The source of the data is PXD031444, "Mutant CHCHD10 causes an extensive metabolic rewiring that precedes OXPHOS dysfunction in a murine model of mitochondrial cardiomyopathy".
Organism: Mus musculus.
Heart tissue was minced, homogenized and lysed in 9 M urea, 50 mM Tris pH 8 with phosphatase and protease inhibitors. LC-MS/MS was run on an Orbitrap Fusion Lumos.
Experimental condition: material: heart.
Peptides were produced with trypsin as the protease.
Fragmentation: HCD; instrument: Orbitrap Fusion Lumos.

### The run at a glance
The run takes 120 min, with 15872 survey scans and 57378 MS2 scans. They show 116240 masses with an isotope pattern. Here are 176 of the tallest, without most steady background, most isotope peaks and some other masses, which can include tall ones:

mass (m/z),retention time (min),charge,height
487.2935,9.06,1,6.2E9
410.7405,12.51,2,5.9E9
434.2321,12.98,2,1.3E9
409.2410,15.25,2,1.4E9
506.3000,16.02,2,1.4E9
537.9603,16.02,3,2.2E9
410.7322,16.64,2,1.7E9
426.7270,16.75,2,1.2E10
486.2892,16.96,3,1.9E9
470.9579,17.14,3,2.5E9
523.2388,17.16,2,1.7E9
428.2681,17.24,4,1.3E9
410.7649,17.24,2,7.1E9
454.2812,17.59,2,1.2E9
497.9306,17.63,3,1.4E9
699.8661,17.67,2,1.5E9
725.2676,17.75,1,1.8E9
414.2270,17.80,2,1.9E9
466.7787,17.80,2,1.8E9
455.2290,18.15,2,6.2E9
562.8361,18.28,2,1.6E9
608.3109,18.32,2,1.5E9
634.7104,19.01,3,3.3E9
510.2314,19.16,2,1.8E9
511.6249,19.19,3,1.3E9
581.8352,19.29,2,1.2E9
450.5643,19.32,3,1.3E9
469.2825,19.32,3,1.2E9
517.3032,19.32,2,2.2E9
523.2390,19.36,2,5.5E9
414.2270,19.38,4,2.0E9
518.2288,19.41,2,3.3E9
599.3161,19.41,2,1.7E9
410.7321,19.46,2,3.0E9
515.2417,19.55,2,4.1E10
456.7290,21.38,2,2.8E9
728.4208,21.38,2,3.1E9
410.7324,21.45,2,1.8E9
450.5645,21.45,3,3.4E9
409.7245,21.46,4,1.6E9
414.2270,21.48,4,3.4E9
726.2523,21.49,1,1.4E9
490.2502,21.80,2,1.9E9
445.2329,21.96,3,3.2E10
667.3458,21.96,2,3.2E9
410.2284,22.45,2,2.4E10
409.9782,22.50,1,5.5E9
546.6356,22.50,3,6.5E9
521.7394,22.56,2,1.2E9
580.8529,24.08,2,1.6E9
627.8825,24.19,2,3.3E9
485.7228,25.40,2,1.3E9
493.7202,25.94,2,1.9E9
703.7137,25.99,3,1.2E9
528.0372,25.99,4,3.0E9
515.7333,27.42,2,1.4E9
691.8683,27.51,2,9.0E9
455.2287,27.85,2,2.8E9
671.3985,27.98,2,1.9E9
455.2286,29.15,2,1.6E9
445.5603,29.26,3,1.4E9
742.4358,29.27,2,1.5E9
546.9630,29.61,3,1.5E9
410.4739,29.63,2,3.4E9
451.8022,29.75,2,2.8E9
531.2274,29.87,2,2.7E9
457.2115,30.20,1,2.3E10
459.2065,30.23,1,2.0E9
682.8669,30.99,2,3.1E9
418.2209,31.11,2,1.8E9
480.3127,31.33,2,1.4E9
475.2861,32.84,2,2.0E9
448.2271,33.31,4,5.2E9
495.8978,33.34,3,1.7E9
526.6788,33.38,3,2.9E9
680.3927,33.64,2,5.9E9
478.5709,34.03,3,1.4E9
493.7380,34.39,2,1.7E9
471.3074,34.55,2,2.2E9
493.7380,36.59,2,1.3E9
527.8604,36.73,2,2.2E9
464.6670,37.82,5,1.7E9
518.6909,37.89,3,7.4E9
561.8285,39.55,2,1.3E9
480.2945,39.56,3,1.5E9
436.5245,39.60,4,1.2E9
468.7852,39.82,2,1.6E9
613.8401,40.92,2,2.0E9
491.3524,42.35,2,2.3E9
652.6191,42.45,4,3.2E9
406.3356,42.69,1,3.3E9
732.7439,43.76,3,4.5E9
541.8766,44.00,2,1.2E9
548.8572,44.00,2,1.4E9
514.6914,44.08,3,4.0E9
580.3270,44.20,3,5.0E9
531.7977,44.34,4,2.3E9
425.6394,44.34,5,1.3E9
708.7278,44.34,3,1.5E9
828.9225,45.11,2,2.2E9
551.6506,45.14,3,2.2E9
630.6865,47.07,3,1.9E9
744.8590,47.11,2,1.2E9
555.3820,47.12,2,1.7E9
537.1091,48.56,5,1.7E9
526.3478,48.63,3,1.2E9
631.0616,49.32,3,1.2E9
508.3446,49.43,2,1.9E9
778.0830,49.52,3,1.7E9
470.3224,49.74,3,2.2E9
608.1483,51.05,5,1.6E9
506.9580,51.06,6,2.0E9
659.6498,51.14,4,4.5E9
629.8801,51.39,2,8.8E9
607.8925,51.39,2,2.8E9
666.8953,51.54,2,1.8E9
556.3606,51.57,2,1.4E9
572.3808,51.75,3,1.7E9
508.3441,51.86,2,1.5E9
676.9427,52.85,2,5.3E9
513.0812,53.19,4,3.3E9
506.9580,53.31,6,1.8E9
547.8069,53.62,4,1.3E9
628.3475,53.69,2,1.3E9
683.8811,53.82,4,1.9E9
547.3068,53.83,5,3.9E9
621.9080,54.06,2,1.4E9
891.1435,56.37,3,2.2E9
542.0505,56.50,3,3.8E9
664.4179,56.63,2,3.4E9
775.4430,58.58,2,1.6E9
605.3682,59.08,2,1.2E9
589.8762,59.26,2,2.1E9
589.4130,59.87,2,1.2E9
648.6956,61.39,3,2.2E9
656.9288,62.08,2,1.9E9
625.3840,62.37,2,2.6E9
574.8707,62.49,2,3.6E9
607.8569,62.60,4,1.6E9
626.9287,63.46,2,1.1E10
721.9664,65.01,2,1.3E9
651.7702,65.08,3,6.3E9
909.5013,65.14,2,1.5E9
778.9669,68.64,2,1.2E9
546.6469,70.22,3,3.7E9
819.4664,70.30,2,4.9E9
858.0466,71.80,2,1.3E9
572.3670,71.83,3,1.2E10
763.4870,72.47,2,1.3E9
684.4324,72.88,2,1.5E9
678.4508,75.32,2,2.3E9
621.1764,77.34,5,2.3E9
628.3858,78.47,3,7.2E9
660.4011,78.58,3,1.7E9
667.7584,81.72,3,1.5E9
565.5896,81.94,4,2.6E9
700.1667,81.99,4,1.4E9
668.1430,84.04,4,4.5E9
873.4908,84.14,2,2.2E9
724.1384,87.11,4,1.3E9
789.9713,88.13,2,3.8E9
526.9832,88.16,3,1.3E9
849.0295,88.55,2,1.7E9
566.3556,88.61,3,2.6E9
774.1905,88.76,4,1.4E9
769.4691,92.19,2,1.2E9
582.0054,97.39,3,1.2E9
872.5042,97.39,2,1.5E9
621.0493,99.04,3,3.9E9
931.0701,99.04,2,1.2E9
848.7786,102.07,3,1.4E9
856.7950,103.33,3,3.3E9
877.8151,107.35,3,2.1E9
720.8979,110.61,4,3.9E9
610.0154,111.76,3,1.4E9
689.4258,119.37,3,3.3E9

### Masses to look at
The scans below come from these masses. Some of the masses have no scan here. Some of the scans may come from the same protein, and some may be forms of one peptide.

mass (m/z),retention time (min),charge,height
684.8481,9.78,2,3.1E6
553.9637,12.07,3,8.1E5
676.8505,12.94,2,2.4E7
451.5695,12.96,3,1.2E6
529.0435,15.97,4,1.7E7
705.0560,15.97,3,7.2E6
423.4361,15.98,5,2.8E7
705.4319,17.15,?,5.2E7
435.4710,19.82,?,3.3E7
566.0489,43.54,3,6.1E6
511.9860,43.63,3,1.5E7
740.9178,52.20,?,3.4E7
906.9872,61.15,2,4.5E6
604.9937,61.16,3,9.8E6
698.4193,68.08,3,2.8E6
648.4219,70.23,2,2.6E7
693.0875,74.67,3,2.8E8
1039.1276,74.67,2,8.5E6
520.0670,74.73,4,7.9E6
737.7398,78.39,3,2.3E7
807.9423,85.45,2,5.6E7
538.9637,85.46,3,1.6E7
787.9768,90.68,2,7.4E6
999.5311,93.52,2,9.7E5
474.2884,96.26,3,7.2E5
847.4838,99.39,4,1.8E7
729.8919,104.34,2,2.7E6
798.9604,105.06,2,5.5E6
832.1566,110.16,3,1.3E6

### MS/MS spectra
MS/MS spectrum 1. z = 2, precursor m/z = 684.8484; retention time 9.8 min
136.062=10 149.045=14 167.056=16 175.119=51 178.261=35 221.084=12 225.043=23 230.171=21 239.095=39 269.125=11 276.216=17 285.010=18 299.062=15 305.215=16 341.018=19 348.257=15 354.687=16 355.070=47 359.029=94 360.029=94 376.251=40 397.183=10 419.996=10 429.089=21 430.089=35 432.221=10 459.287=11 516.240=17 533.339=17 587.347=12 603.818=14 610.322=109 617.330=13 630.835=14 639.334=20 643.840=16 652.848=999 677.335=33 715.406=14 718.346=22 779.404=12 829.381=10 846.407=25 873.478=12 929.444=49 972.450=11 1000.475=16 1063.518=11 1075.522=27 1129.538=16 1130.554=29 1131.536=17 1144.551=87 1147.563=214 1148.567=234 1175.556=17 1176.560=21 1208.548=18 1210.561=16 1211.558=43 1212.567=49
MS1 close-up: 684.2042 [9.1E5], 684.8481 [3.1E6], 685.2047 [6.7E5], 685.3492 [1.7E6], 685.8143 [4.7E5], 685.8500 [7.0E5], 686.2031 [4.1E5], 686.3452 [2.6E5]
Peaks accounted for:
| m/z | ion |
|---|---|
| 175.12 | y1 |
| 432.22 | y3 |
| 718.35 | y7 |
| 846.41 | y8 |
| 376.25 | b1 |
| 779.40 | b5 |
| 516.24 | y4-NH3 |
| 829.38 | y8-NH3 |
| 929.44 | y9-CH4SO |
| 459.29 | b2-CH4SO |
| 587.35 | b3-CH4SO |
| 715.41 | b5-CH4SO |
| 873.48 | b7-CH4SO |
| 1176.56 | b9-H2O |
| 348.26 | a1 |
| 652.85 | prec-CH4SO(2+) |
| 305.22 | intact tag |
Hits: {"(+304.21)-AM(+15.99)QGAGTQER": "90%"}
Protein: Annexin A7 (Anxa7, Q07076)

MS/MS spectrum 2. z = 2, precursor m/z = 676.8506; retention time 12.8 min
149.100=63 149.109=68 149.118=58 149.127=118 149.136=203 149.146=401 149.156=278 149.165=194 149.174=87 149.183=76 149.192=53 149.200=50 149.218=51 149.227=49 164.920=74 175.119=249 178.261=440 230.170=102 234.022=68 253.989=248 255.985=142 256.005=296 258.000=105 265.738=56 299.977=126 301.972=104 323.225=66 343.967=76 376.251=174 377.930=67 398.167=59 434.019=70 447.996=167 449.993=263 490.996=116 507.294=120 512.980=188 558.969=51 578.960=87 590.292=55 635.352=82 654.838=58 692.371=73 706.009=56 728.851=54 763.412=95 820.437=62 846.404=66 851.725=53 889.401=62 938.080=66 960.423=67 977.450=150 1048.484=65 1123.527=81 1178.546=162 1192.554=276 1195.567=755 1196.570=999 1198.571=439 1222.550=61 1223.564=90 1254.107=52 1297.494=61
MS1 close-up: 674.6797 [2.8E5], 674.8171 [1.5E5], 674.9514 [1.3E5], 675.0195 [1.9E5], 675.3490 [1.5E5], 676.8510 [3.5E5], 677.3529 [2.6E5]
Against scan 1, this peptide measures about 16.00 Da lighter. The peaks in common include scan 1's b1, y1 and y8. Moved by the same mass: scan 1's b5 to 763.41.
Peaks accounted for:
| m/z | ion |
|---|---|
| 175.12 | y1 |
| 590.29 | y5 |
| 846.40 | y8 |
| 977.45 | y9 |
| 376.25 | b1 |
| 507.29 | b2 |
| 635.35 | b3 |
| 692.37 | b4 |
| 763.41 | b5 |
| 820.44 | b6 |
| 960.42 | y9-NH3 |
Hits: {"(+304.21)-AMQGAGTQER": "90%"}
Protein: Annexin A7 (Anxa7, Q07076)

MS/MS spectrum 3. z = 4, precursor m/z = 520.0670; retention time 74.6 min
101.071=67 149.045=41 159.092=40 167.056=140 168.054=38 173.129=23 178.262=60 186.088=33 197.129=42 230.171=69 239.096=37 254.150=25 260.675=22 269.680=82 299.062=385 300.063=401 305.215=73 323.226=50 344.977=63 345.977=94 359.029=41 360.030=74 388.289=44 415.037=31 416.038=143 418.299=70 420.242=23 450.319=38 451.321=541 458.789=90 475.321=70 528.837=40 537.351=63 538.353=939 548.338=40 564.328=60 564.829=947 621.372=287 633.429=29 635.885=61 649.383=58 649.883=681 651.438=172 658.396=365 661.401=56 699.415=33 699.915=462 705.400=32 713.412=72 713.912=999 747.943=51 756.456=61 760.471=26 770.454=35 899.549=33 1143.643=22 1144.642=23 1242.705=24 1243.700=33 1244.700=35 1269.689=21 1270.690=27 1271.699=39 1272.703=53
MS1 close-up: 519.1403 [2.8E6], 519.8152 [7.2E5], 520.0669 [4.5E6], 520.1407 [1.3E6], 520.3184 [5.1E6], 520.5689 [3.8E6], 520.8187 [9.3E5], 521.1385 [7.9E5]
Peaks accounted for:
| m/z | ion |
|---|---|
| 451.32 | y1 |
| 538.35 | y2 |
| 269.68 | y2(2+) |
| 651.44 | y3 |
| 418.30 | b1 |
| 475.32 | b2 |
| 661.40 | b3 |
| 760.47 | b4 |
| 458.79 | b5(2+) |
| 564.83 | b7(2+) |
| 621.37 | b8(2+) |
| 649.88 | b9(2+) |
| 713.91 | b10(2+) |
| 770.45 | b11(2+) |
| 260.68 | y2-H2O(2+) |
| 633.43 | y3-H2O |
| 899.55 | b5-NH3 |
| 705.40 | b10-NH3(2+) |
| 186.09 | internal-GQ |
| 101.07 | imm. Q |
| 159.09 | imm. W |
| 305.22 | intact tag |
Hits: {"(+304.21)-LGWVRPDLGQLSK(+304.21)": "99%"}
Protein: NADH dehydrogenase [ubiquinone] 1 alpha subcomplex subunit 8 (Ndufa8, Q9DCJ5)

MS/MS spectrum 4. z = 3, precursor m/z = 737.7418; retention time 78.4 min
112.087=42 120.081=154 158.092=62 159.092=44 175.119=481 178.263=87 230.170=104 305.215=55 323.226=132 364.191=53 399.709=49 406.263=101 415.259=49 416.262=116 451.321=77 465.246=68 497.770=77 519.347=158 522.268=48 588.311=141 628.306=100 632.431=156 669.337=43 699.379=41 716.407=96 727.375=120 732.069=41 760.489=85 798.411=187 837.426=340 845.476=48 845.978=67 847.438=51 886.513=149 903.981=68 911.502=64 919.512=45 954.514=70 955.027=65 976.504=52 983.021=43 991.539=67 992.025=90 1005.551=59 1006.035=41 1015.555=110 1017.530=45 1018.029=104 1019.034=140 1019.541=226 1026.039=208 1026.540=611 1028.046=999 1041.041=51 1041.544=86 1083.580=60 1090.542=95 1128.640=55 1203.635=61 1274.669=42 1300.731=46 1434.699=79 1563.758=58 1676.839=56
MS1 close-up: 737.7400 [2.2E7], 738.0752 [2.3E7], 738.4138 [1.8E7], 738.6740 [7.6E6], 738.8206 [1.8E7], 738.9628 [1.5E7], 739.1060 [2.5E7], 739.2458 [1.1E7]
Peaks accounted for:
| m/z | ion |
|---|---|
| 175.12 | y1 |
| 522.27 | y4 |
| 669.34 | y5 |
| 837.43 | y7 |
| 406.26 | b1 |
| 519.35 | b2 |
| 632.43 | b3 |
| 760.49 | b4 |
| 845.48 | b12(2+) |
| 158.09 | y1-NH3 |
| 976.50 | y8-NH3 |
| 1090.54 | y9-NH3 |
| 1203.64 | y10-NH3 |
| 1274.67 | y11-NH3 |
| 1434.70 | y12-NH3 |
| 732.07 | prec-NH3(3+) |
| 112.09 | imm. R-NH3 |
| 120.08 | imm. F |
| 305.22 | intact tag |
| 845.98 | b12(2+)+i |
Hits: {"(+304.21)-TILQC(+57.02)ALNRPAFFAER": "99%"}
Protein: Annexin A7 (Anxa7, Q07076)

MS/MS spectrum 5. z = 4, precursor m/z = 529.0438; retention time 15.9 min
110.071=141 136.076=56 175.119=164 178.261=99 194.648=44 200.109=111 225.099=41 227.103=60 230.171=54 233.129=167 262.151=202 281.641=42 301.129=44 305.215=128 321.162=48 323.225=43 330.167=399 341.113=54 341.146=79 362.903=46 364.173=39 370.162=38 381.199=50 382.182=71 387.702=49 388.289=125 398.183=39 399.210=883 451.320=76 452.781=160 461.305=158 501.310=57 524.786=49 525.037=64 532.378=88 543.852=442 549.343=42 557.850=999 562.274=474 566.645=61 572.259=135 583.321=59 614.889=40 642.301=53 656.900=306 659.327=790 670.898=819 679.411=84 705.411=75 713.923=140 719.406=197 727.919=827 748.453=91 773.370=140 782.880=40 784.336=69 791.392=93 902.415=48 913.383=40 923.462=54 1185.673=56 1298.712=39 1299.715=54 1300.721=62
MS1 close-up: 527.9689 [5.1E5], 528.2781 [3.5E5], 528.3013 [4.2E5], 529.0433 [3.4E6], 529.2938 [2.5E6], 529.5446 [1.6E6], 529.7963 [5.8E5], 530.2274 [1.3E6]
Peaks accounted for:
| m/z | ion |
|---|---|
| 175.12 | y1 |
| 262.15 | y2 |
| 399.21 | y3 |
| 200.11 | y3(2+) |
| 562.27 | y4 |
| 281.64 | y4(2+) |
| 659.33 | y5 |
| 330.17 | y5(2+) |
| 773.37 | y6 |
| 902.42 | y7 |
| 791.39 | y13(2+) |
| 532.38 | b2 |
| 748.45 | b4 |
| 452.78 | b5(2+) |
| 501.31 | b6(2+) |
| 557.85 | b7(2+) |
| 670.90 | b9(2+) |
| 727.92 | b10(2+) |
| 381.20 | y3-H2O |
| 382.18 | y3-NH3 |
| 642.30 | y5-NH3 |
| 321.16 | y5-H2O(2+) |
| 782.88 | y13-NH3(2+) |
| 719.41 | b10-NH3(2+) |
| 524.79 | prec-NH3(4+) |
| 225.10 | internal-HS |
| 227.10 | internal-PE |
| 301.13 | internal-YH |
| 341.15 | internal-PEN |
| 398.18 | internal-PYH |
| 110.07 | imm. H |
| 136.08 | imm. Y |
| 305.22 | intact tag |
| 525.04 | prec-NH3(4+)+i |
Hits: {"VK(+304.21)TDRPLPENPYHSR": "99%"}
Protein: NADH dehydrogenase [ubiquinone] 1 alpha subcomplex subunit 8 (Ndufa8, Q9DCJ5)

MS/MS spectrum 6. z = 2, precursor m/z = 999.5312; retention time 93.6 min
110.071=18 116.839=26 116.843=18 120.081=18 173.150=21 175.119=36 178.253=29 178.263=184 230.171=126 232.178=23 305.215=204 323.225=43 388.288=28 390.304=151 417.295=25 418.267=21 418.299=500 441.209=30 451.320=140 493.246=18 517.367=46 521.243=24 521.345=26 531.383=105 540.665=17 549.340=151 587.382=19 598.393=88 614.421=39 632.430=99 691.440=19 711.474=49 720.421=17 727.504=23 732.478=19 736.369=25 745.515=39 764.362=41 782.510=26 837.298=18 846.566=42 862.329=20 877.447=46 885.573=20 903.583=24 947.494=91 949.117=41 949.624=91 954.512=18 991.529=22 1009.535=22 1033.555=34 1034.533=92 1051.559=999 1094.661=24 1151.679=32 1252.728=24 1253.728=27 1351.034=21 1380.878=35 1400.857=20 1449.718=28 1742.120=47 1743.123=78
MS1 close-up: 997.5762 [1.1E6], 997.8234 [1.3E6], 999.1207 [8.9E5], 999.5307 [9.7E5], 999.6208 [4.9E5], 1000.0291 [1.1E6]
Peaks accounted for:
| m/z | ion |
|---|---|
| 175.12 | y1 |
| 954.51 | y8 |
| 1051.56 | y9 |
| 1449.72 | y12 |
| 418.30 | b1 |
| 549.34 | b2 |
| 947.49 | b5 |
| 1033.56 | y9-H2O |
| 1034.53 | y9-NH3 |
| 390.30 | a1 |
| 521.35 | a2 |
| 521.24 | internal-PPYY |
| 305.22 | intact tag |
Hits: {"(+304.21)-LMPWDPPYYSGVIR": "90%"}
Protein: Mitochondrial intermediate peptidase (Mipep, A6H611)
Likely also present: (+304.21)-IITLTGPTNAIFK(+304.21) (2+), giving y1 451.32, b2 531.38, y2 598.39, b3 632.43, y3 711.47, b4 745.52, y4 782.51, b5 846.57, b6 903.58, y7 1094.66, y8 1151.68, y9 1252.73

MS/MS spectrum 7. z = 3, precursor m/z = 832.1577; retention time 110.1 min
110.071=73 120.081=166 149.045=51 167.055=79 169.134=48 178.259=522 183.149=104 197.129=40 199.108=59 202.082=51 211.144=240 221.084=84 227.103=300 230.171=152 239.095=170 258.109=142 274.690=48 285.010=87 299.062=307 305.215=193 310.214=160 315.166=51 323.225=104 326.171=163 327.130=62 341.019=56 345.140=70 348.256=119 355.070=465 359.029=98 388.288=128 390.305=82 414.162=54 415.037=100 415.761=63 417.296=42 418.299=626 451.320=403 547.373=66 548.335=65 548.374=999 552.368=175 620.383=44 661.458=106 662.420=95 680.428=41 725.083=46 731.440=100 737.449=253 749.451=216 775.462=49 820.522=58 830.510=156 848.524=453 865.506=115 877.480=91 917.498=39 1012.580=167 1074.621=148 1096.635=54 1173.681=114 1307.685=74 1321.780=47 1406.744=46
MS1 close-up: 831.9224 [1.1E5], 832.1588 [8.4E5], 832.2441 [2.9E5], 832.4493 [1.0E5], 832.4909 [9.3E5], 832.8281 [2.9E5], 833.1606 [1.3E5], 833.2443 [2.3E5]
Peaks accounted for:
| m/z | ion |
|---|---|
| 451.32 | y1 |
| 552.37 | y2 |
| 680.43 | y3 |
| 737.45 | y4 |
| 865.51 | y5 |
| 1012.58 | y6 |
| 1321.78 | y9 |
| 418.30 | b1 |
| 662.42 | b3 |
| 749.45 | b4 |
| 848.52 | b5 |
| 1074.62 | b7 |
| 1173.68 | b8 |
| 731.44 | b4-H2O |
| 830.51 | b5-H2O |
| 390.31 | a1 |
| 820.52 | a5 |
| 310.21 | internal-VPL |
| 326.17 | internal-VPE |
| 120.08 | imm. F |
| 305.22 | intact tag |
Hits: {"(+304.21)-IPFSVPEVPLVFQGQTK(+304.21)": "99%"}
Protein: Interferon-induced 35 kDa protein homolog (Ifi35, Q9D8C4)

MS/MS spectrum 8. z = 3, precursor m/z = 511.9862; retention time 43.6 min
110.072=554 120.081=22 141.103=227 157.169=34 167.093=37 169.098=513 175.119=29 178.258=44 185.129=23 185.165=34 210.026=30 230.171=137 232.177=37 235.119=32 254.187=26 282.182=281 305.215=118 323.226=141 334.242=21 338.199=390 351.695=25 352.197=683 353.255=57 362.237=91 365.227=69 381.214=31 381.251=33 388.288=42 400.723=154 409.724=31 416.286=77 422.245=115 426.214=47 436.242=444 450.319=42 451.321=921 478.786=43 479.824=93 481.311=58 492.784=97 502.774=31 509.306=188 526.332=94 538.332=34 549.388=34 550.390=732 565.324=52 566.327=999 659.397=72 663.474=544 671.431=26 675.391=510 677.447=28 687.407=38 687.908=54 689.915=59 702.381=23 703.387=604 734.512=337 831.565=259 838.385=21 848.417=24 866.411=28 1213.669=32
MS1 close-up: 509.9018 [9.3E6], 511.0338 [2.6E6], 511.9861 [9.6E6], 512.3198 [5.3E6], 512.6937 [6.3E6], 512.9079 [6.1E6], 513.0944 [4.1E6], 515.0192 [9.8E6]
Peaks accounted for:
| m/z | ion |
|---|---|
| 451.32 | y1 |
| 550.39 | y2 |
| 663.47 | y3 |
| 734.51 | y4 |
| 831.57 | y5 |
| 416.29 | y5(2+) |
| 362.24 | b1 |
| 509.31 | b2 |
| 566.33 | b3 |
| 703.39 | b4 |
| 352.20 | b4(2+) |
| 400.72 | b5(2+) |
| 436.24 | b6(2+) |
| 492.78 | b7(2+) |
| 334.24 | a1 |
| 481.31 | a2 |
| 538.33 | a3 |
| 675.39 | a4 |
| 141.10 | internal-PA-CO |
| 169.10 | internal-PA |
| 185.13 | internal-AL |
| 235.12 | internal-HP |
| 282.18 | internal-PAL |
| 381.25 | internal-PALV |
| 110.07 | imm. H |
| 120.08 | imm. F |
| 305.22 | intact tag |
Hits: {"(+304.21)-GFGHPALVK(+304.21)": "99%"}
Protein: Kynurenine--oxoglutarate transaminase 3 (Kyat3, Q71RI9)

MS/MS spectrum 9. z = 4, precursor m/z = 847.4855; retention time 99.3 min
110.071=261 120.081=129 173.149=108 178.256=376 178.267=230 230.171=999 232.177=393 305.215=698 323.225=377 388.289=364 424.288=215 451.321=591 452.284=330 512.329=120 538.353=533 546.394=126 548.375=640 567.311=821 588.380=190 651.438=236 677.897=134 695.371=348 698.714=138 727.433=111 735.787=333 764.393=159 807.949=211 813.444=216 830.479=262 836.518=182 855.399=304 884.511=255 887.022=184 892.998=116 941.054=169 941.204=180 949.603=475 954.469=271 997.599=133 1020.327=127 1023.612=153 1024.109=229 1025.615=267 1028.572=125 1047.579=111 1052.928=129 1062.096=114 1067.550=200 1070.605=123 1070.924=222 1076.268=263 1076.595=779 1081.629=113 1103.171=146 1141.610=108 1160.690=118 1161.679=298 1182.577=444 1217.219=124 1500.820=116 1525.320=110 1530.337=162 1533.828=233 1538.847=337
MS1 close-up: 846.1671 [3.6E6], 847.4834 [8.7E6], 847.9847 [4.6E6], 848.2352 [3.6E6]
Relative to scan 3, the neutral mass is about 1309.67 Da heavier. Recurring here: that scan's y1, y2 and y3.
Peaks accounted for:
| m/z | ion |
|---|---|
| 451.32 | y1 |
| 538.35 | y2 |
| 651.44 | y3 |
| 836.52 | y5 |
| 949.60 | y6 |
| 1161.68 | y8 |
| 830.48 | y12(2+) |
| 887.02 | y13(2+) |
| 1103.17 | y14(2+) |
| 735.79 | y14(3+) |
| 1160.69 | y15(2+) |
| 1217.22 | y16(2+) |
| 452.28 | b1 |
| 567.31 | b2 |
| 695.37 | b3 |
| 855.40 | b4 |
| 954.47 | b5 |
| 1067.55 | b6 |
| 1182.58 | b7 |
| 807.95 | b8(2+) |
| 893.00 | b10(2+) |
| 813.44 | b15(3+) |
| 424.29 | a1 |
| 546.39 | internal-K(+304.21)L |
| 120.08 | imm. F |
| 305.22 | intact tag |
Hits: {"(+304.21)-FDQC(+57.02)VLDK(+304.21)LGWVRPDLGQLSK(+304.21)": "99%"}
Protein: NADH dehydrogenase [ubiquinone] 1 alpha subcomplex subunit 8 (Ndufa8, Q9DCJ5)

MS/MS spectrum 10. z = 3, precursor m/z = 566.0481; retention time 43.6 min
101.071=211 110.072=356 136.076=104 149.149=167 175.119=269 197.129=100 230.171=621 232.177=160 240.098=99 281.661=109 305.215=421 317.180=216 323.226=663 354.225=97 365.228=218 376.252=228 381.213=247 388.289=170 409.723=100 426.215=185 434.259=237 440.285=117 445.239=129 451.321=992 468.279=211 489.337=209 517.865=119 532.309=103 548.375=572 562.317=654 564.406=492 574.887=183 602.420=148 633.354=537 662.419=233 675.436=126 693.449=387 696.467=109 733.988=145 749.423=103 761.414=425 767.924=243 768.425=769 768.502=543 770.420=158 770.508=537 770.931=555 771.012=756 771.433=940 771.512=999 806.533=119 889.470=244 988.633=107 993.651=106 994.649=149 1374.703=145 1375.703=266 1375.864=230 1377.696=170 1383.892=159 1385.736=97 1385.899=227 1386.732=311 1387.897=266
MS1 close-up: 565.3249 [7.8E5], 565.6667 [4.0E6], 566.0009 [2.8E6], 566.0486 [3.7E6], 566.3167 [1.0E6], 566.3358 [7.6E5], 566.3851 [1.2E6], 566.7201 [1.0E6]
Peaks accounted for:
| m/z | ion |
|---|---|
| 451.32 | y1 |
| 548.38 | y2 |
| 662.42 | y3 |
| 376.25 | b1 |
| 489.34 | b2 |
| 602.42 | b3 |
| 517.87 | b4(2+) |
| 574.89 | b5(2+) |
| 305.22 | intact tag |
Hits: {"(+304.21)-ALLK(+304.21)NPK(+304.21)": "90%"}
Protein: ATP-binding cassette sub-family B member 10, mitochondrial (Abcb10, Q9JI39)

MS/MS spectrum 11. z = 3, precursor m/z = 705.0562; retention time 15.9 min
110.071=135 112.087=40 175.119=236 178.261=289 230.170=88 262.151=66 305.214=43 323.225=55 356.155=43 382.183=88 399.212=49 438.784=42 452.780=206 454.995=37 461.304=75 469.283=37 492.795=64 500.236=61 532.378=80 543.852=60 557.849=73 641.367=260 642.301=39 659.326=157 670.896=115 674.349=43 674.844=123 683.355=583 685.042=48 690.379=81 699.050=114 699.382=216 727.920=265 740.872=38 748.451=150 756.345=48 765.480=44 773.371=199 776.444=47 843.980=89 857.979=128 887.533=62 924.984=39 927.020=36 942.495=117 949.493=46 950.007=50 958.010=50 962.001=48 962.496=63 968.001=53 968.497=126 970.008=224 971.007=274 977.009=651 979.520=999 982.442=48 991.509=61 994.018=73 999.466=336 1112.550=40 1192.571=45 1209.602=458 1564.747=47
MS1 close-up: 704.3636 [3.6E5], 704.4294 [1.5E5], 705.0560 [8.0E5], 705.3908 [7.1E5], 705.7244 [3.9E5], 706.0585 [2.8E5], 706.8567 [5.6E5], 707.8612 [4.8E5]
Same neutral mass as scan 5, in a different charge state and at about the same time. The peaks in common include scan 5's b7(2+), b9(2+), b10(2+), y1, y2, y3, y5 and y6.
Peaks accounted for:
| m/z | ion |
|---|---|
| 175.12 | y1 |
| 262.15 | y2 |
| 399.21 | y3 |
| 659.33 | y5 |
| 773.37 | y6 |
| 999.47 | y8 |
| 500.24 | y8(2+) |
| 1112.55 | y9 |
| 1209.60 | y10 |
| 683.36 | y11(2+) |
| 740.87 | y12(2+) |
| 532.38 | b2 |
| 748.45 | b4 |
| 452.78 | b5(2+) |
| 557.85 | b7(2+) |
| 670.90 | b9(2+) |
| 727.92 | b10(2+) |
| 776.44 | b11(2+) |
| 857.98 | b12(2+) |
| 382.18 | y3-NH3 |
| 642.30 | y5-NH3 |
| 756.35 | y6-NH3 |
| 982.44 | y8-NH3 |
| 1192.57 | y10-NH3 |
| 674.35 | y11-H2O(2+) |
| 674.84 | y11-NH3(2+) |
| 1564.75 | y13-NH3 |
| 887.53 | b5-NH3 |
| 492.80 | b6-NH3(2+) |
| 699.05 | prec-H2O(3+) |
| 699.38 | prec-NH3(3+) |
| 110.07 | imm. H |
| 112.09 | imm. R-NH3 |
| 305.21 | intact tag |
Hits: {"VK(+304.21)TDRPLPENPYHSR": "99%"}
Protein: NADH dehydrogenase [ubiquinone] 1 alpha subcomplex subunit 8 (Ndufa8, Q9DCJ5)

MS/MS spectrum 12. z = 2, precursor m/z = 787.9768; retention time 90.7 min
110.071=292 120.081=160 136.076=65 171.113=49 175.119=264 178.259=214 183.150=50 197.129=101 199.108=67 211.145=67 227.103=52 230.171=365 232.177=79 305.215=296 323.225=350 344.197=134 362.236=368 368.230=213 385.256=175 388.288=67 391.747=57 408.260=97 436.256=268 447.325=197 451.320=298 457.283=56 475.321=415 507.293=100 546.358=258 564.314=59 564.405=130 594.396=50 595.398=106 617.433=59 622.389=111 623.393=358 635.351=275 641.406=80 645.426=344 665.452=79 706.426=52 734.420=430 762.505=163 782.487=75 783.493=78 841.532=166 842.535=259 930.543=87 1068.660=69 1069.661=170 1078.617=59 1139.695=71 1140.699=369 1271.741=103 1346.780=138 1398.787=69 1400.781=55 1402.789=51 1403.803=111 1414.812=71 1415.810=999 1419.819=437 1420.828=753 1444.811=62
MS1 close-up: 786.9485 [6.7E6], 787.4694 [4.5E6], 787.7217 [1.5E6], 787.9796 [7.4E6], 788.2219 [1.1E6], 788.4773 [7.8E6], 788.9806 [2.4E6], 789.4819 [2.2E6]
Peaks accounted for:
| m/z | ion |
|---|---|
| 175.12 | y1 |
| 385.26 | y3 |
| 841.53 | y7 |
| 1068.66 | y10 |
| 1139.70 | y11 |
| 436.26 | b1 |
| 507.29 | b2 |
| 564.31 | b3 |
| 635.35 | b4 |
| 734.42 | b5 |
| 930.54 | b7 |
| 368.23 | y3-NH3 |
| 408.26 | a1 |
| 706.43 | a5 |
| 344.20 | internal-PVF |
| 457.28 | internal-PVFI |
| 120.08 | imm. F |
| 305.22 | intact tag |
Hits: {"(+304.21)-MAGAVPVFIPLR": "99%"}
Protein: Kynurenine--oxoglutarate transaminase 3 (Kyat3, Q71RI9)

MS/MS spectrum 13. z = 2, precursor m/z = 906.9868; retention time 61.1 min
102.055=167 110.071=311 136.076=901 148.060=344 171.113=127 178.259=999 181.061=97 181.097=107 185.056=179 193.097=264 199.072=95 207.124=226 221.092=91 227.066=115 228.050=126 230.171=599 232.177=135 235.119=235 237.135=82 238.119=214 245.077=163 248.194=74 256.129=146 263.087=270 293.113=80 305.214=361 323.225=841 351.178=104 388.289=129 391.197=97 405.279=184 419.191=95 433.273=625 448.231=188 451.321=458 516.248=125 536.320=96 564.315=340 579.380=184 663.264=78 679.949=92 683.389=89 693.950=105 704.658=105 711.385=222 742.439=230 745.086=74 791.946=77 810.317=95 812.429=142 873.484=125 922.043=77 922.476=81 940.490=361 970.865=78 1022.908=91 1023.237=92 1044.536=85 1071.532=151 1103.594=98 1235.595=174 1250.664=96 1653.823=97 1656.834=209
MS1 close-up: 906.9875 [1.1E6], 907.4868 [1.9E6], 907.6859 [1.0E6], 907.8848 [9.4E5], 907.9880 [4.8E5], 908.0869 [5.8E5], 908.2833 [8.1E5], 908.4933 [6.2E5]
Peaks accounted for:
| m/z | ion |
|---|---|
| 451.32 | y1 |
| 579.38 | y2 |
| 742.44 | y3 |
| 873.48 | y4 |
| 433.27 | b1 |
| 564.32 | b2 |
| 711.39 | b3 |
| 812.43 | b4 |
| 940.49 | b5 |
| 1071.53 | b6 |
| 922.48 | b5-H2O |
| 405.28 | a1 |
| 536.32 | a2 |
| 683.39 | a3 |
| 136.08 | imm. Y |
| 305.21 | intact tag |
Hits: {"(+304.21)-QMFTQMYQK(+304.21)": "99%"}
Protein: Annexin A7 (Anxa7, Q07076)

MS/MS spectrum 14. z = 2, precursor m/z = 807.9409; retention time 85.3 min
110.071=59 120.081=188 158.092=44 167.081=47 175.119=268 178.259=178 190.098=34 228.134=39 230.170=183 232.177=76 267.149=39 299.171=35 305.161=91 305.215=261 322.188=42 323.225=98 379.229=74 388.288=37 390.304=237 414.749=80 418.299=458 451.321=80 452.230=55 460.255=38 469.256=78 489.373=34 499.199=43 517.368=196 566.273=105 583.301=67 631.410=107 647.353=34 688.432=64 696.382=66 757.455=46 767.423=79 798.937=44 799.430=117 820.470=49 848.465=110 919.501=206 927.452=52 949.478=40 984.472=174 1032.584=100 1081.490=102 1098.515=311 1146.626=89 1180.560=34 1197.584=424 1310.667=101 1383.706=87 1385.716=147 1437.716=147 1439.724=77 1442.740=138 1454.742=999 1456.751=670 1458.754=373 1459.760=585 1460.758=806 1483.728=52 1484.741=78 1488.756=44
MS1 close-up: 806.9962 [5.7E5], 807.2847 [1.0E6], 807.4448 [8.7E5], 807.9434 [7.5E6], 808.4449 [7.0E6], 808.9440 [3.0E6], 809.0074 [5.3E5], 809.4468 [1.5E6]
Peaks accounted for:
| m/z | ion |
|---|---|
| 175.12 | y1 |
| 322.19 | y2 |
| 469.26 | y3 |
| 583.30 | y4 |
| 696.38 | y5 |
| 767.42 | y6 |
| 927.45 | y7 |
| 984.47 | y8 |
| 1098.52 | y9 |
| 1197.58 | y10 |
| 418.30 | b1 |
| 517.37 | b2 |
| 631.41 | b3 |
| 688.43 | b4 |
| 848.47 | b5 |
| 919.50 | b6 |
| 1032.58 | b7 |
| 1146.63 | b8 |
| 158.09 | y1-NH3 |
| 305.16 | y2-NH3 |
| 452.23 | y3-NH3 |
| 566.27 | y4-NH3 |
| 1081.49 | y9-NH3 |
| 1180.56 | y10-NH3 |
| 390.30 | a1 |
| 489.37 | a2 |
| 820.47 | a5 |
| 798.94 | prec-H2O(2+) |
| 799.43 | prec-NH3(2+) |
| 228.13 | internal-LN |
| 299.17 | internal-ALN |
| 120.08 | imm. F |
| 305.22 | intact tag |
Hits: {"(+304.21)-LVNGC(+57.02)ALNFFR": "99%"}
Protein: NADH dehydrogenase [ubiquinone] 1 alpha subcomplex subunit 8 (Ndufa8, Q9DCJ5)

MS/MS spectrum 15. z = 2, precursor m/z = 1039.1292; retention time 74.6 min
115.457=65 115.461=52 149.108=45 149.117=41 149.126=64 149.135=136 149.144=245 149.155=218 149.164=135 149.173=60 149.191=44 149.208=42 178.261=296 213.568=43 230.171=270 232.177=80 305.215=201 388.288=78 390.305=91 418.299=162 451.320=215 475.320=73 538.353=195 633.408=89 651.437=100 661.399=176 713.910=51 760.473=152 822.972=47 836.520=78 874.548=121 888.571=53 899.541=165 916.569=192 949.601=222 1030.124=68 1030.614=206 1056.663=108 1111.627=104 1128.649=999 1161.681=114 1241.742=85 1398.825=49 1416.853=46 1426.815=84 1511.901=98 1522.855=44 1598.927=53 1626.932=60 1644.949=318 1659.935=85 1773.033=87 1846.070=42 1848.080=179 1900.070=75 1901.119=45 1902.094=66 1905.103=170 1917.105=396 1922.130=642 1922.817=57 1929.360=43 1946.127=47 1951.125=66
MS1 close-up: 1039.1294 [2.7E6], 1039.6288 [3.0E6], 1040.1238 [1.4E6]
The same neutral mass as scan 3, in a different charge state and at about the same time. Shared peaks include scan 3's b1, b2, b3, b4, b10(2+), y1, y2 and y3.
Peaks accounted for:
| m/z | ion |
|---|---|
| 451.32 | y1 |
| 538.35 | y2 |
| 651.44 | y3 |
| 836.52 | y5 |
| 949.60 | y6 |
| 1161.68 | y8 |
| 1416.85 | y10 |
| 418.30 | b1 |
| 475.32 | b2 |
| 661.40 | b3 |
| 760.47 | b4 |
| 916.57 | b5 |
| 1128.65 | b7 |
| 1241.74 | b8 |
| 1426.82 | b10 |
| 713.91 | b10(2+) |
| 1626.93 | b12 |
| 899.54 | b5-NH3 |
| 1111.63 | b7-NH3 |
| 390.31 | a1 |
| 633.41 | a3 |
| 888.57 | a5 |
| 1398.83 | a10 |
| 1598.93 | a12 |
| 1030.12 | prec-H2O(2+) |
| 1030.61 | prec-NH3(2+) |
| 305.22 | intact tag |
Hits: {"(+304.21)-LGWVRPDLGQLSK(+304.21)": "99%"}
Protein: NADH dehydrogenase [ubiquinone] 1 alpha subcomplex subunit 8 (Ndufa8, Q9DCJ5)

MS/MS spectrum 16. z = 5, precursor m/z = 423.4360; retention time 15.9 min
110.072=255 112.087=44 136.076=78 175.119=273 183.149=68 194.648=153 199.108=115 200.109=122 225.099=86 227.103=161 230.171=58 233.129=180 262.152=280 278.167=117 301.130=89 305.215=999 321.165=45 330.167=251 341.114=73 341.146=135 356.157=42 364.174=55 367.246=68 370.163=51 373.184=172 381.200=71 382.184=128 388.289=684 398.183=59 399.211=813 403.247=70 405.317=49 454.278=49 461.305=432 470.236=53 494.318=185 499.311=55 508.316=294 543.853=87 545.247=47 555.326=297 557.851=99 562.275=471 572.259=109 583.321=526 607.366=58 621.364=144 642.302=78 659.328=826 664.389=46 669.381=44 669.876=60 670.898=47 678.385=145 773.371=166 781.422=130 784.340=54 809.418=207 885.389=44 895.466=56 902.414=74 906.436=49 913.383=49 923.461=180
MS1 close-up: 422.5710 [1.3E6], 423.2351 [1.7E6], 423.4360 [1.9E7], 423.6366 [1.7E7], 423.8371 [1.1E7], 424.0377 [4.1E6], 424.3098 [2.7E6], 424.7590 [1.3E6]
Same neutral mass as scan 5, at another charge and at about the same time. Recurring here: that scan's y2, y3, y3(2+), y4, y5, y5(2+), y6 and y7.
Peaks accounted for:
| m/z | ion |
|---|---|
| 175.12 | y1 |
| 262.15 | y2 |
| 399.21 | y3 |
| 200.11 | y3(2+) |
| 562.28 | y4 |
| 659.33 | y5 |
| 330.17 | y5(2+) |
| 773.37 | y6 |
| 902.41 | y7 |
| 557.85 | b7(2+) |
| 670.90 | b9(2+) |
| 381.20 | y3-H2O |
| 382.18 | y3-NH3 |
| 545.25 | y4-NH3 |
| 642.30 | y5-NH3 |
| 321.17 | y5-H2O(2+) |
| 885.39 | y7-NH3 |
| 341.15 | internal-PEN |
| 367.25 | internal-RPL |
| 373.18 | internal-TDR |
| 398.18 | internal-PYH |
| 470.24 | internal-TDRP |
| 110.07 | imm. H |
| 112.09 | imm. R-NH3 |
| 136.08 | imm. Y |
| 305.22 | intact tag |
Hits: {"VK(+304.21)TDRPLPENPYHSR": "99%"}
Protein: NADH dehydrogenase [ubiquinone] 1 alpha subcomplex subunit 8 (Ndufa8, Q9DCJ5)

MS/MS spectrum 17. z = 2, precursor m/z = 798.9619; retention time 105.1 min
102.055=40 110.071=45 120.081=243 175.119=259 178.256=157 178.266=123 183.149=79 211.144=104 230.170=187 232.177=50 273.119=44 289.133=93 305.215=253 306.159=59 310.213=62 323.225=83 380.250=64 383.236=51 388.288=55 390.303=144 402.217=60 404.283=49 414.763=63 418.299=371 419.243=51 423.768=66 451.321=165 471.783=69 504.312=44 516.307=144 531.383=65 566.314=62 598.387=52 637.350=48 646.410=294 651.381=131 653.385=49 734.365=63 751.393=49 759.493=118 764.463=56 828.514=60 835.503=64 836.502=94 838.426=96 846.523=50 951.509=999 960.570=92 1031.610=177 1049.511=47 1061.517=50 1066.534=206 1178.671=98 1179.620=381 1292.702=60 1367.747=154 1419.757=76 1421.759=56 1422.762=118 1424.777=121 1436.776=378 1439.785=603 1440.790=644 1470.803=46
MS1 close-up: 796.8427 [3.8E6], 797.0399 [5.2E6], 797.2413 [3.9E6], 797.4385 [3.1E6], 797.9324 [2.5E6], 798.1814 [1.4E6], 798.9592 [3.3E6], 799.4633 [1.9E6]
Peaks accounted for:
| m/z | ion |
|---|---|
| 175.12 | y1 |
| 306.16 | y2 |
| 419.24 | y3 |
| 566.31 | y4 |
| 637.35 | y5 |
| 751.39 | y6 |
| 838.43 | y7 |
| 951.51 | y8 |
| 1066.53 | y9 |
| 1179.62 | y10 |
| 418.30 | b1 |
| 531.38 | b2 |
| 646.41 | b3 |
| 759.49 | b4 |
| 846.52 | b5 |
| 960.57 | b6 |
| 1031.61 | b7 |
| 1178.67 | b8 |
| 289.13 | y2-NH3 |
| 402.22 | y3-NH3 |
| 734.37 | y6-NH3 |
| 1049.51 | y9-NH3 |
| 828.51 | b5-H2O |
| 390.30 | a1 |
| 273.12 | internal-SNA |
| 120.08 | imm. F |
| 305.22 | intact tag |
Hits: {"(+304.21)-ILDLSNAFLMR": "99%"}
Protein: Mitochondrial intermediate peptidase (Mipep, A6H611)

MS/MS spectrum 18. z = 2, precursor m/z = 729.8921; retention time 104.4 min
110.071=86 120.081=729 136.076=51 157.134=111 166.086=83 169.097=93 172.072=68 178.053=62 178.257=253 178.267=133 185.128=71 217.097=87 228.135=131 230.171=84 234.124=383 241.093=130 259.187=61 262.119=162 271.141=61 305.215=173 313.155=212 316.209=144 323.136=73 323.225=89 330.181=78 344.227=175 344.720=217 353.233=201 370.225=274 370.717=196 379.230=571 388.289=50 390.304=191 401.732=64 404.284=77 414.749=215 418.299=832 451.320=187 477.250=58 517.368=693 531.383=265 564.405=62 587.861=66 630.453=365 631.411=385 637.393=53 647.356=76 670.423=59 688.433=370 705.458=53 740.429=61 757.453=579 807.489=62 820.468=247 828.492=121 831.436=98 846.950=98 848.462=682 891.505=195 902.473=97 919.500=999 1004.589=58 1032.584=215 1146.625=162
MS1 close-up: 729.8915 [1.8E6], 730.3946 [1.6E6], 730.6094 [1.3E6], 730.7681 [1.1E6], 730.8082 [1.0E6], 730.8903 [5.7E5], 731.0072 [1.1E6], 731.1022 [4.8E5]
Relative to scan 14, this peptide measures about 156.10 Da lighter. The peaks in common include scan 14's b1, b2, b3, b4, b5, b6, b7 and b8. Shifted by that mass: that scan's y2 to 166.09 (y1 here), y3 to 313.16 (y2 here).
Peaks accounted for:
| m/z | ion |
|---|---|
| 166.09 | y1 |
| 313.16 | y2 |
| 418.30 | b1 |
| 517.37 | b2 |
| 631.41 | b3 |
| 688.43 | b4 |
| 848.46 | b5 |
| 919.50 | b6 |
| 1032.58 | b7 |
| 1146.63 | b8 |
| 670.42 | b4-H2O |
| 831.44 | b5-NH3 |
| 902.47 | b6-NH3 |
| 390.30 | a1 |
| 820.47 | a5 |
| 891.51 | a6 |
| 1004.59 | a7 |
| 157.13 | internal-AL-CO |
| 172.07 | internal-NG |
| 185.13 | internal-AL |
| 228.14 | internal-LN |
| 234.12 | internal-NF-CO |
| 262.12 | internal-NF |
| 271.14 | internal-VNG |
| 120.08 | imm. F |
| 305.22 | intact tag |
Hits: {"(+304.21)-LVNGC(+57.02)ALNFF": "99%"}
Protein: NADH dehydrogenase [ubiquinone] 1 alpha subcomplex subunit 8 (Ndufa8, Q9DCJ5)

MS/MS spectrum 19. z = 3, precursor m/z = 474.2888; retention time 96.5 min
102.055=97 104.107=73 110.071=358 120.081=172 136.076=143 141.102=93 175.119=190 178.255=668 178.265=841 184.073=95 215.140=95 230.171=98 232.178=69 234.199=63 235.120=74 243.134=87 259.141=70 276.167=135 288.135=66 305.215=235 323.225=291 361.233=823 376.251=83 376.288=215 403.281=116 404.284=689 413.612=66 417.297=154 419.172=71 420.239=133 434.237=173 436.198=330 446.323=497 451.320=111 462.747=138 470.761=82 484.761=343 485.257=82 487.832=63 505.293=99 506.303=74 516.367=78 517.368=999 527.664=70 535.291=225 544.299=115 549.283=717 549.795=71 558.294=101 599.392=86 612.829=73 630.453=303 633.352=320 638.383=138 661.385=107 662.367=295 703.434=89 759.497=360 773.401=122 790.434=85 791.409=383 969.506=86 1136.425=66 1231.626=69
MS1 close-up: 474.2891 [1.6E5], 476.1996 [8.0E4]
Peaks accounted for:
| m/z | ion |
|---|---|
| 175.12 | y1 |
| 276.17 | y2 |
| 436.20 | y3 |
| 549.28 | y4 |
| 662.37 | y5 |
| 791.41 | y6 |
| 404.28 | b1 |
| 517.37 | b2 |
| 630.45 | b3 |
| 759.50 | b4 |
| 259.14 | y2-NH3 |
| 419.17 | y3-NH3 |
| 773.40 | y6-H2O |
| 376.29 | a1 |
| 102.06 | imm. E |
| 305.22 | intact tag |
Hits: {"(+304.21)-VLIEILC(+57.02)TR": "99%"}
Protein: Annexin A7 (Anxa7, Q07076)

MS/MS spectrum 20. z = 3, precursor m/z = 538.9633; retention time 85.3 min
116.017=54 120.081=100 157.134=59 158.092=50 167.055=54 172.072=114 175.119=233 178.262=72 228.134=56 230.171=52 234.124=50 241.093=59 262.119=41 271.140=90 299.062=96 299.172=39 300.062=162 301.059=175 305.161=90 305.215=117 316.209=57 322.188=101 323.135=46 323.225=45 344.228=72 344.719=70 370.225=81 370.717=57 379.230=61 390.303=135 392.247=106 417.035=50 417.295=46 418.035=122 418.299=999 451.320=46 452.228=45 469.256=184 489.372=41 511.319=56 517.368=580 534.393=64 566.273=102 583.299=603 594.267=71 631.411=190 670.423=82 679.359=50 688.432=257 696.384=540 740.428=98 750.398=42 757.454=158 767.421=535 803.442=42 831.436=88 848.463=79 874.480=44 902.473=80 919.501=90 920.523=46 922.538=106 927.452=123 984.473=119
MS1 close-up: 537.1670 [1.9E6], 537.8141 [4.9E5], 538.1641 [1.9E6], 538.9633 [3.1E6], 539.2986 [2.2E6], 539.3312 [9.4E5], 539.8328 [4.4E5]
Same neutral mass as scan 14, at another charge and at about the same time. Recurring here: scan 14's y1, y2, y3, y4, y5, y6, y7 and y8.
Peaks accounted for:
| m/z | ion |
|---|---|
| 175.12 | y1 |
| 322.19 | y2 |
| 469.26 | y3 |
| 583.30 | y4 |
| 696.38 | y5 |
| 767.42 | y6 |
| 927.45 | y7 |
| 984.47 | y8 |
| 418.30 | b1 |
| 517.37 | b2 |
| 631.41 | b3 |
| 688.43 | b4 |
| 848.46 | b5 |
| 919.50 | b6 |
| 158.09 | y1-NH3 |
| 305.16 | y2-NH3 |
| 452.23 | y3-NH3 |
| 566.27 | y4-NH3 |
| 679.36 | y5-NH3 |
| 750.40 | y6-NH3 |
| 670.42 | b4-H2O |
| 831.44 | b5-NH3 |
| 902.47 | b6-NH3 |
| 390.30 | a1 |
| 489.37 | a2 |
| 172.07 | internal-NG |
| 228.13 | internal-LN |
| 234.12 | internal-NF-CO |
| 262.12 | internal-NF |
| 271.14 | internal-VNG |
| 299.17 | internal-ALN |
| 120.08 | imm. F |
| 305.22 | intact tag |
Hits: {"(+304.21)-LVNGC(+57.02)ALNFFR": "99%"}
Protein: NADH dehydrogenase [ubiquinone] 1 alpha subcomplex subunit 8 (Ndufa8, Q9DCJ5)

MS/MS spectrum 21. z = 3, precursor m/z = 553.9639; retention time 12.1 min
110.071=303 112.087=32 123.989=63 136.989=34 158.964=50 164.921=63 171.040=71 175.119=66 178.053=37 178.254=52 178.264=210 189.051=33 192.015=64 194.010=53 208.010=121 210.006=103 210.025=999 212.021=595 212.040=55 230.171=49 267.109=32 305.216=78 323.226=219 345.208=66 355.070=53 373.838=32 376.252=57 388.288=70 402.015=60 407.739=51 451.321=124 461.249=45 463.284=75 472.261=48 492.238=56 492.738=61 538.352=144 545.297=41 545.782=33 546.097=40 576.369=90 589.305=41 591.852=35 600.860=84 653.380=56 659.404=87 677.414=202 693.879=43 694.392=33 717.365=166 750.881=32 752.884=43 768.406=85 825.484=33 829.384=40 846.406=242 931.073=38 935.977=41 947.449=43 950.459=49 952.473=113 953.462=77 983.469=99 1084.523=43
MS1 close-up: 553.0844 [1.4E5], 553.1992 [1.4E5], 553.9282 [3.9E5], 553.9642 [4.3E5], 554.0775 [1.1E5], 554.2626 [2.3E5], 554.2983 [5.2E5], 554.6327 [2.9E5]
Peaks accounted for:
| m/z | ion |
|---|---|
| 175.12 | y1 |
| 461.25 | y4 |
| 589.31 | y5 |
| 717.37 | y6 |
| 846.41 | y7 |
| 983.47 | y8 |
| 492.24 | y8(2+) |
| 1084.52 | y9 |
| 376.25 | b1 |
| 463.28 | b2 |
| 576.37 | b3 |
| 677.41 | b4 |
| 407.74 | b5(2+) |
| 472.26 | b6(2+) |
| 829.38 | y7-NH3 |
| 659.40 | b4-H2O |
| 110.07 | imm. H |
| 112.09 | imm. R-NH3 |
| 305.22 | intact tag |
| 492.74 | y8(2+)+i |
Hits: {"(+304.21)-ASLTHEQQQSAR": "99%"}
Protein: MICOS complex subunit Mic25 (Chchd6, Q91VN4)

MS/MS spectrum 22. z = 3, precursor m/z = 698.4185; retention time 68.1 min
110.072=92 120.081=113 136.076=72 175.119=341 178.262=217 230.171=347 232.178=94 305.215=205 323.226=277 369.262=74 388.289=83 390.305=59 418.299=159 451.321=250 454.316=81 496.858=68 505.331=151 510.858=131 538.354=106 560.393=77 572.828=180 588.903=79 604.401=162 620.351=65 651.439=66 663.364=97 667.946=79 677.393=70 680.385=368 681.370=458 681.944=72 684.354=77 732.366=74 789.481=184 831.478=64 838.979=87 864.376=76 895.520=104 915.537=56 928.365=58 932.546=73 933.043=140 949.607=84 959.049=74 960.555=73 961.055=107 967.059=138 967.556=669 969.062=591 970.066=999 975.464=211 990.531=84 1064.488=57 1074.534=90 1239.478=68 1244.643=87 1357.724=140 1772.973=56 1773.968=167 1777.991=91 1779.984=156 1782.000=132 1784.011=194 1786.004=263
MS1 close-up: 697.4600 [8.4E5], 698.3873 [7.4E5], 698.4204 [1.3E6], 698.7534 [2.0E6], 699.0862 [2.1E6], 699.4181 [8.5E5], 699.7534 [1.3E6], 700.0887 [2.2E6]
Peaks accounted for:
| m/z | ion |
|---|---|
| 451.32 | y1 |
| 538.35 | y2 |
| 651.44 | y3 |
| 949.61 | y6 |
| 418.30 | b1 |
| 677.39 | b3 |
| 572.83 | b7(2+) |
| 915.54 | b5-NH3 |
| 390.31 | a1 |
| 305.22 | intact tag |
Hits: {"(+304.21)-LGW(+15.99)VRPDLGQLSK(+304.21)": "40%"}
Protein: NADH dehydrogenase [ubiquinone] 1 alpha subcomplex subunit 8 (Ndufa8, Q9DCJ5), if the peptide is right

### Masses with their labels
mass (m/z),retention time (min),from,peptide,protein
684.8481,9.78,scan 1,(+304.21)-AM(+15.99)QGAGTQER,Anxa7
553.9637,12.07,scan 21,(+304.21)-ASLTHEQQQSAR,Chchd6
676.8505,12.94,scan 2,(+304.21)-AMQGAGTQER,Anxa7
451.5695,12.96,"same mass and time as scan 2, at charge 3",(+304.21)-AMQGAGTQER,Anxa7
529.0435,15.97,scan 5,VK(+304.21)TDRPLPENPYHSR,Ndufa8
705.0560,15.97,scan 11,VK(+304.21)TDRPLPENPYHSR,Ndufa8
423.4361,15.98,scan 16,VK(+304.21)TDRPLPENPYHSR,Ndufa8
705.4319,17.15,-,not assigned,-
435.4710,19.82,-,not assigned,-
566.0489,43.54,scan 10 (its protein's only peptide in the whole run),(+304.21)-ALLK(+304.21)NPK(+304.21),Abcb10 (rests on one peptide)
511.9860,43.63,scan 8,(+304.21)-GFGHPALVK(+304.21),Kyat3
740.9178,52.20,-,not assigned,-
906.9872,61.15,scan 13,(+304.21)-QMFTQMYQK(+304.21),Anxa7
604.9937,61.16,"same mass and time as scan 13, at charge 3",(+304.21)-QMFTQMYQK(+304.21),Anxa7
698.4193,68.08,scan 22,(+304.21)-LGW(+15.99)VRPDLGQLSK(+304.21) (only a guess),"Ndufa8, if the peptide is right"
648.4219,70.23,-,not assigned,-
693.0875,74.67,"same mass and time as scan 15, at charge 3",(+304.21)-LGWVRPDLGQLSK(+304.21),Ndufa8
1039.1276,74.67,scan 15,(+304.21)-LGWVRPDLGQLSK(+304.21),Ndufa8
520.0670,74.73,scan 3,(+304.21)-LGWVRPDLGQLSK(+304.21),Ndufa8
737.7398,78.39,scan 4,(+304.21)-TILQC(+57.02)ALNRPAFFAER,Anxa7
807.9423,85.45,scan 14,(+304.21)-LVNGC(+57.02)ALNFFR,Ndufa8
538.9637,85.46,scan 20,(+304.21)-LVNGC(+57.02)ALNFFR,Ndufa8
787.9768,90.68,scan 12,(+304.21)-MAGAVPVFIPLR,Kyat3
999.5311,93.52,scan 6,(+304.21)-LMPWDPPYYSGVIR,Mipep
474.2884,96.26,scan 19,(+304.21)-VLIEILC(+57.02)TR,Anxa7
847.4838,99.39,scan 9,(+304.21)-FDQC(+57.02)VLDK(+304.21)LGWVRPDLGQLSK(+304.21),Ndufa8
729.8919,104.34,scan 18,(+304.21)-LVNGC(+57.02)ALNFF,Ndufa8
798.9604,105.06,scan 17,(+304.21)-ILDLSNAFLMR,Mipep
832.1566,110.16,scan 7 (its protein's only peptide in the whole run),(+304.21)-IPFSVPEVPLVFQGQTK(+304.21),Ifi35 (rests on one peptide)

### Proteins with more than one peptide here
- Scans 1, 2, 4, 13 and 19: 4 peptides of Annexin A7 (Anxa7, Q07076). These scans cover residues 244-262, 384-399 and 431-439 of its 463 residues.
- Scans 3, 5, 9, 11, 14, 15, 16, 18 and 20: 5 peptides of NADH dehydrogenase [ubiquinone] 1 alpha subcomplex subunit 8 (Ndufa8, Q9DCJ5). These scans cover residues 62-72, 107-127 and 131-145 of its 172 residues. Scan 22 may belong here too.
- Scans 6 and 17: 2 peptides of Mitochondrial intermediate peptidase (Mipep, A6H611). These scans cover residues 210-220 and 351-364 of its 711 residues.
- Scans 8 and 12: 2 peptides of Kynurenine--oxoglutarate transaminase 3 (Kyat3, Q71RI9). These scans cover residues 101-109 and 169-180 of its 455 residues.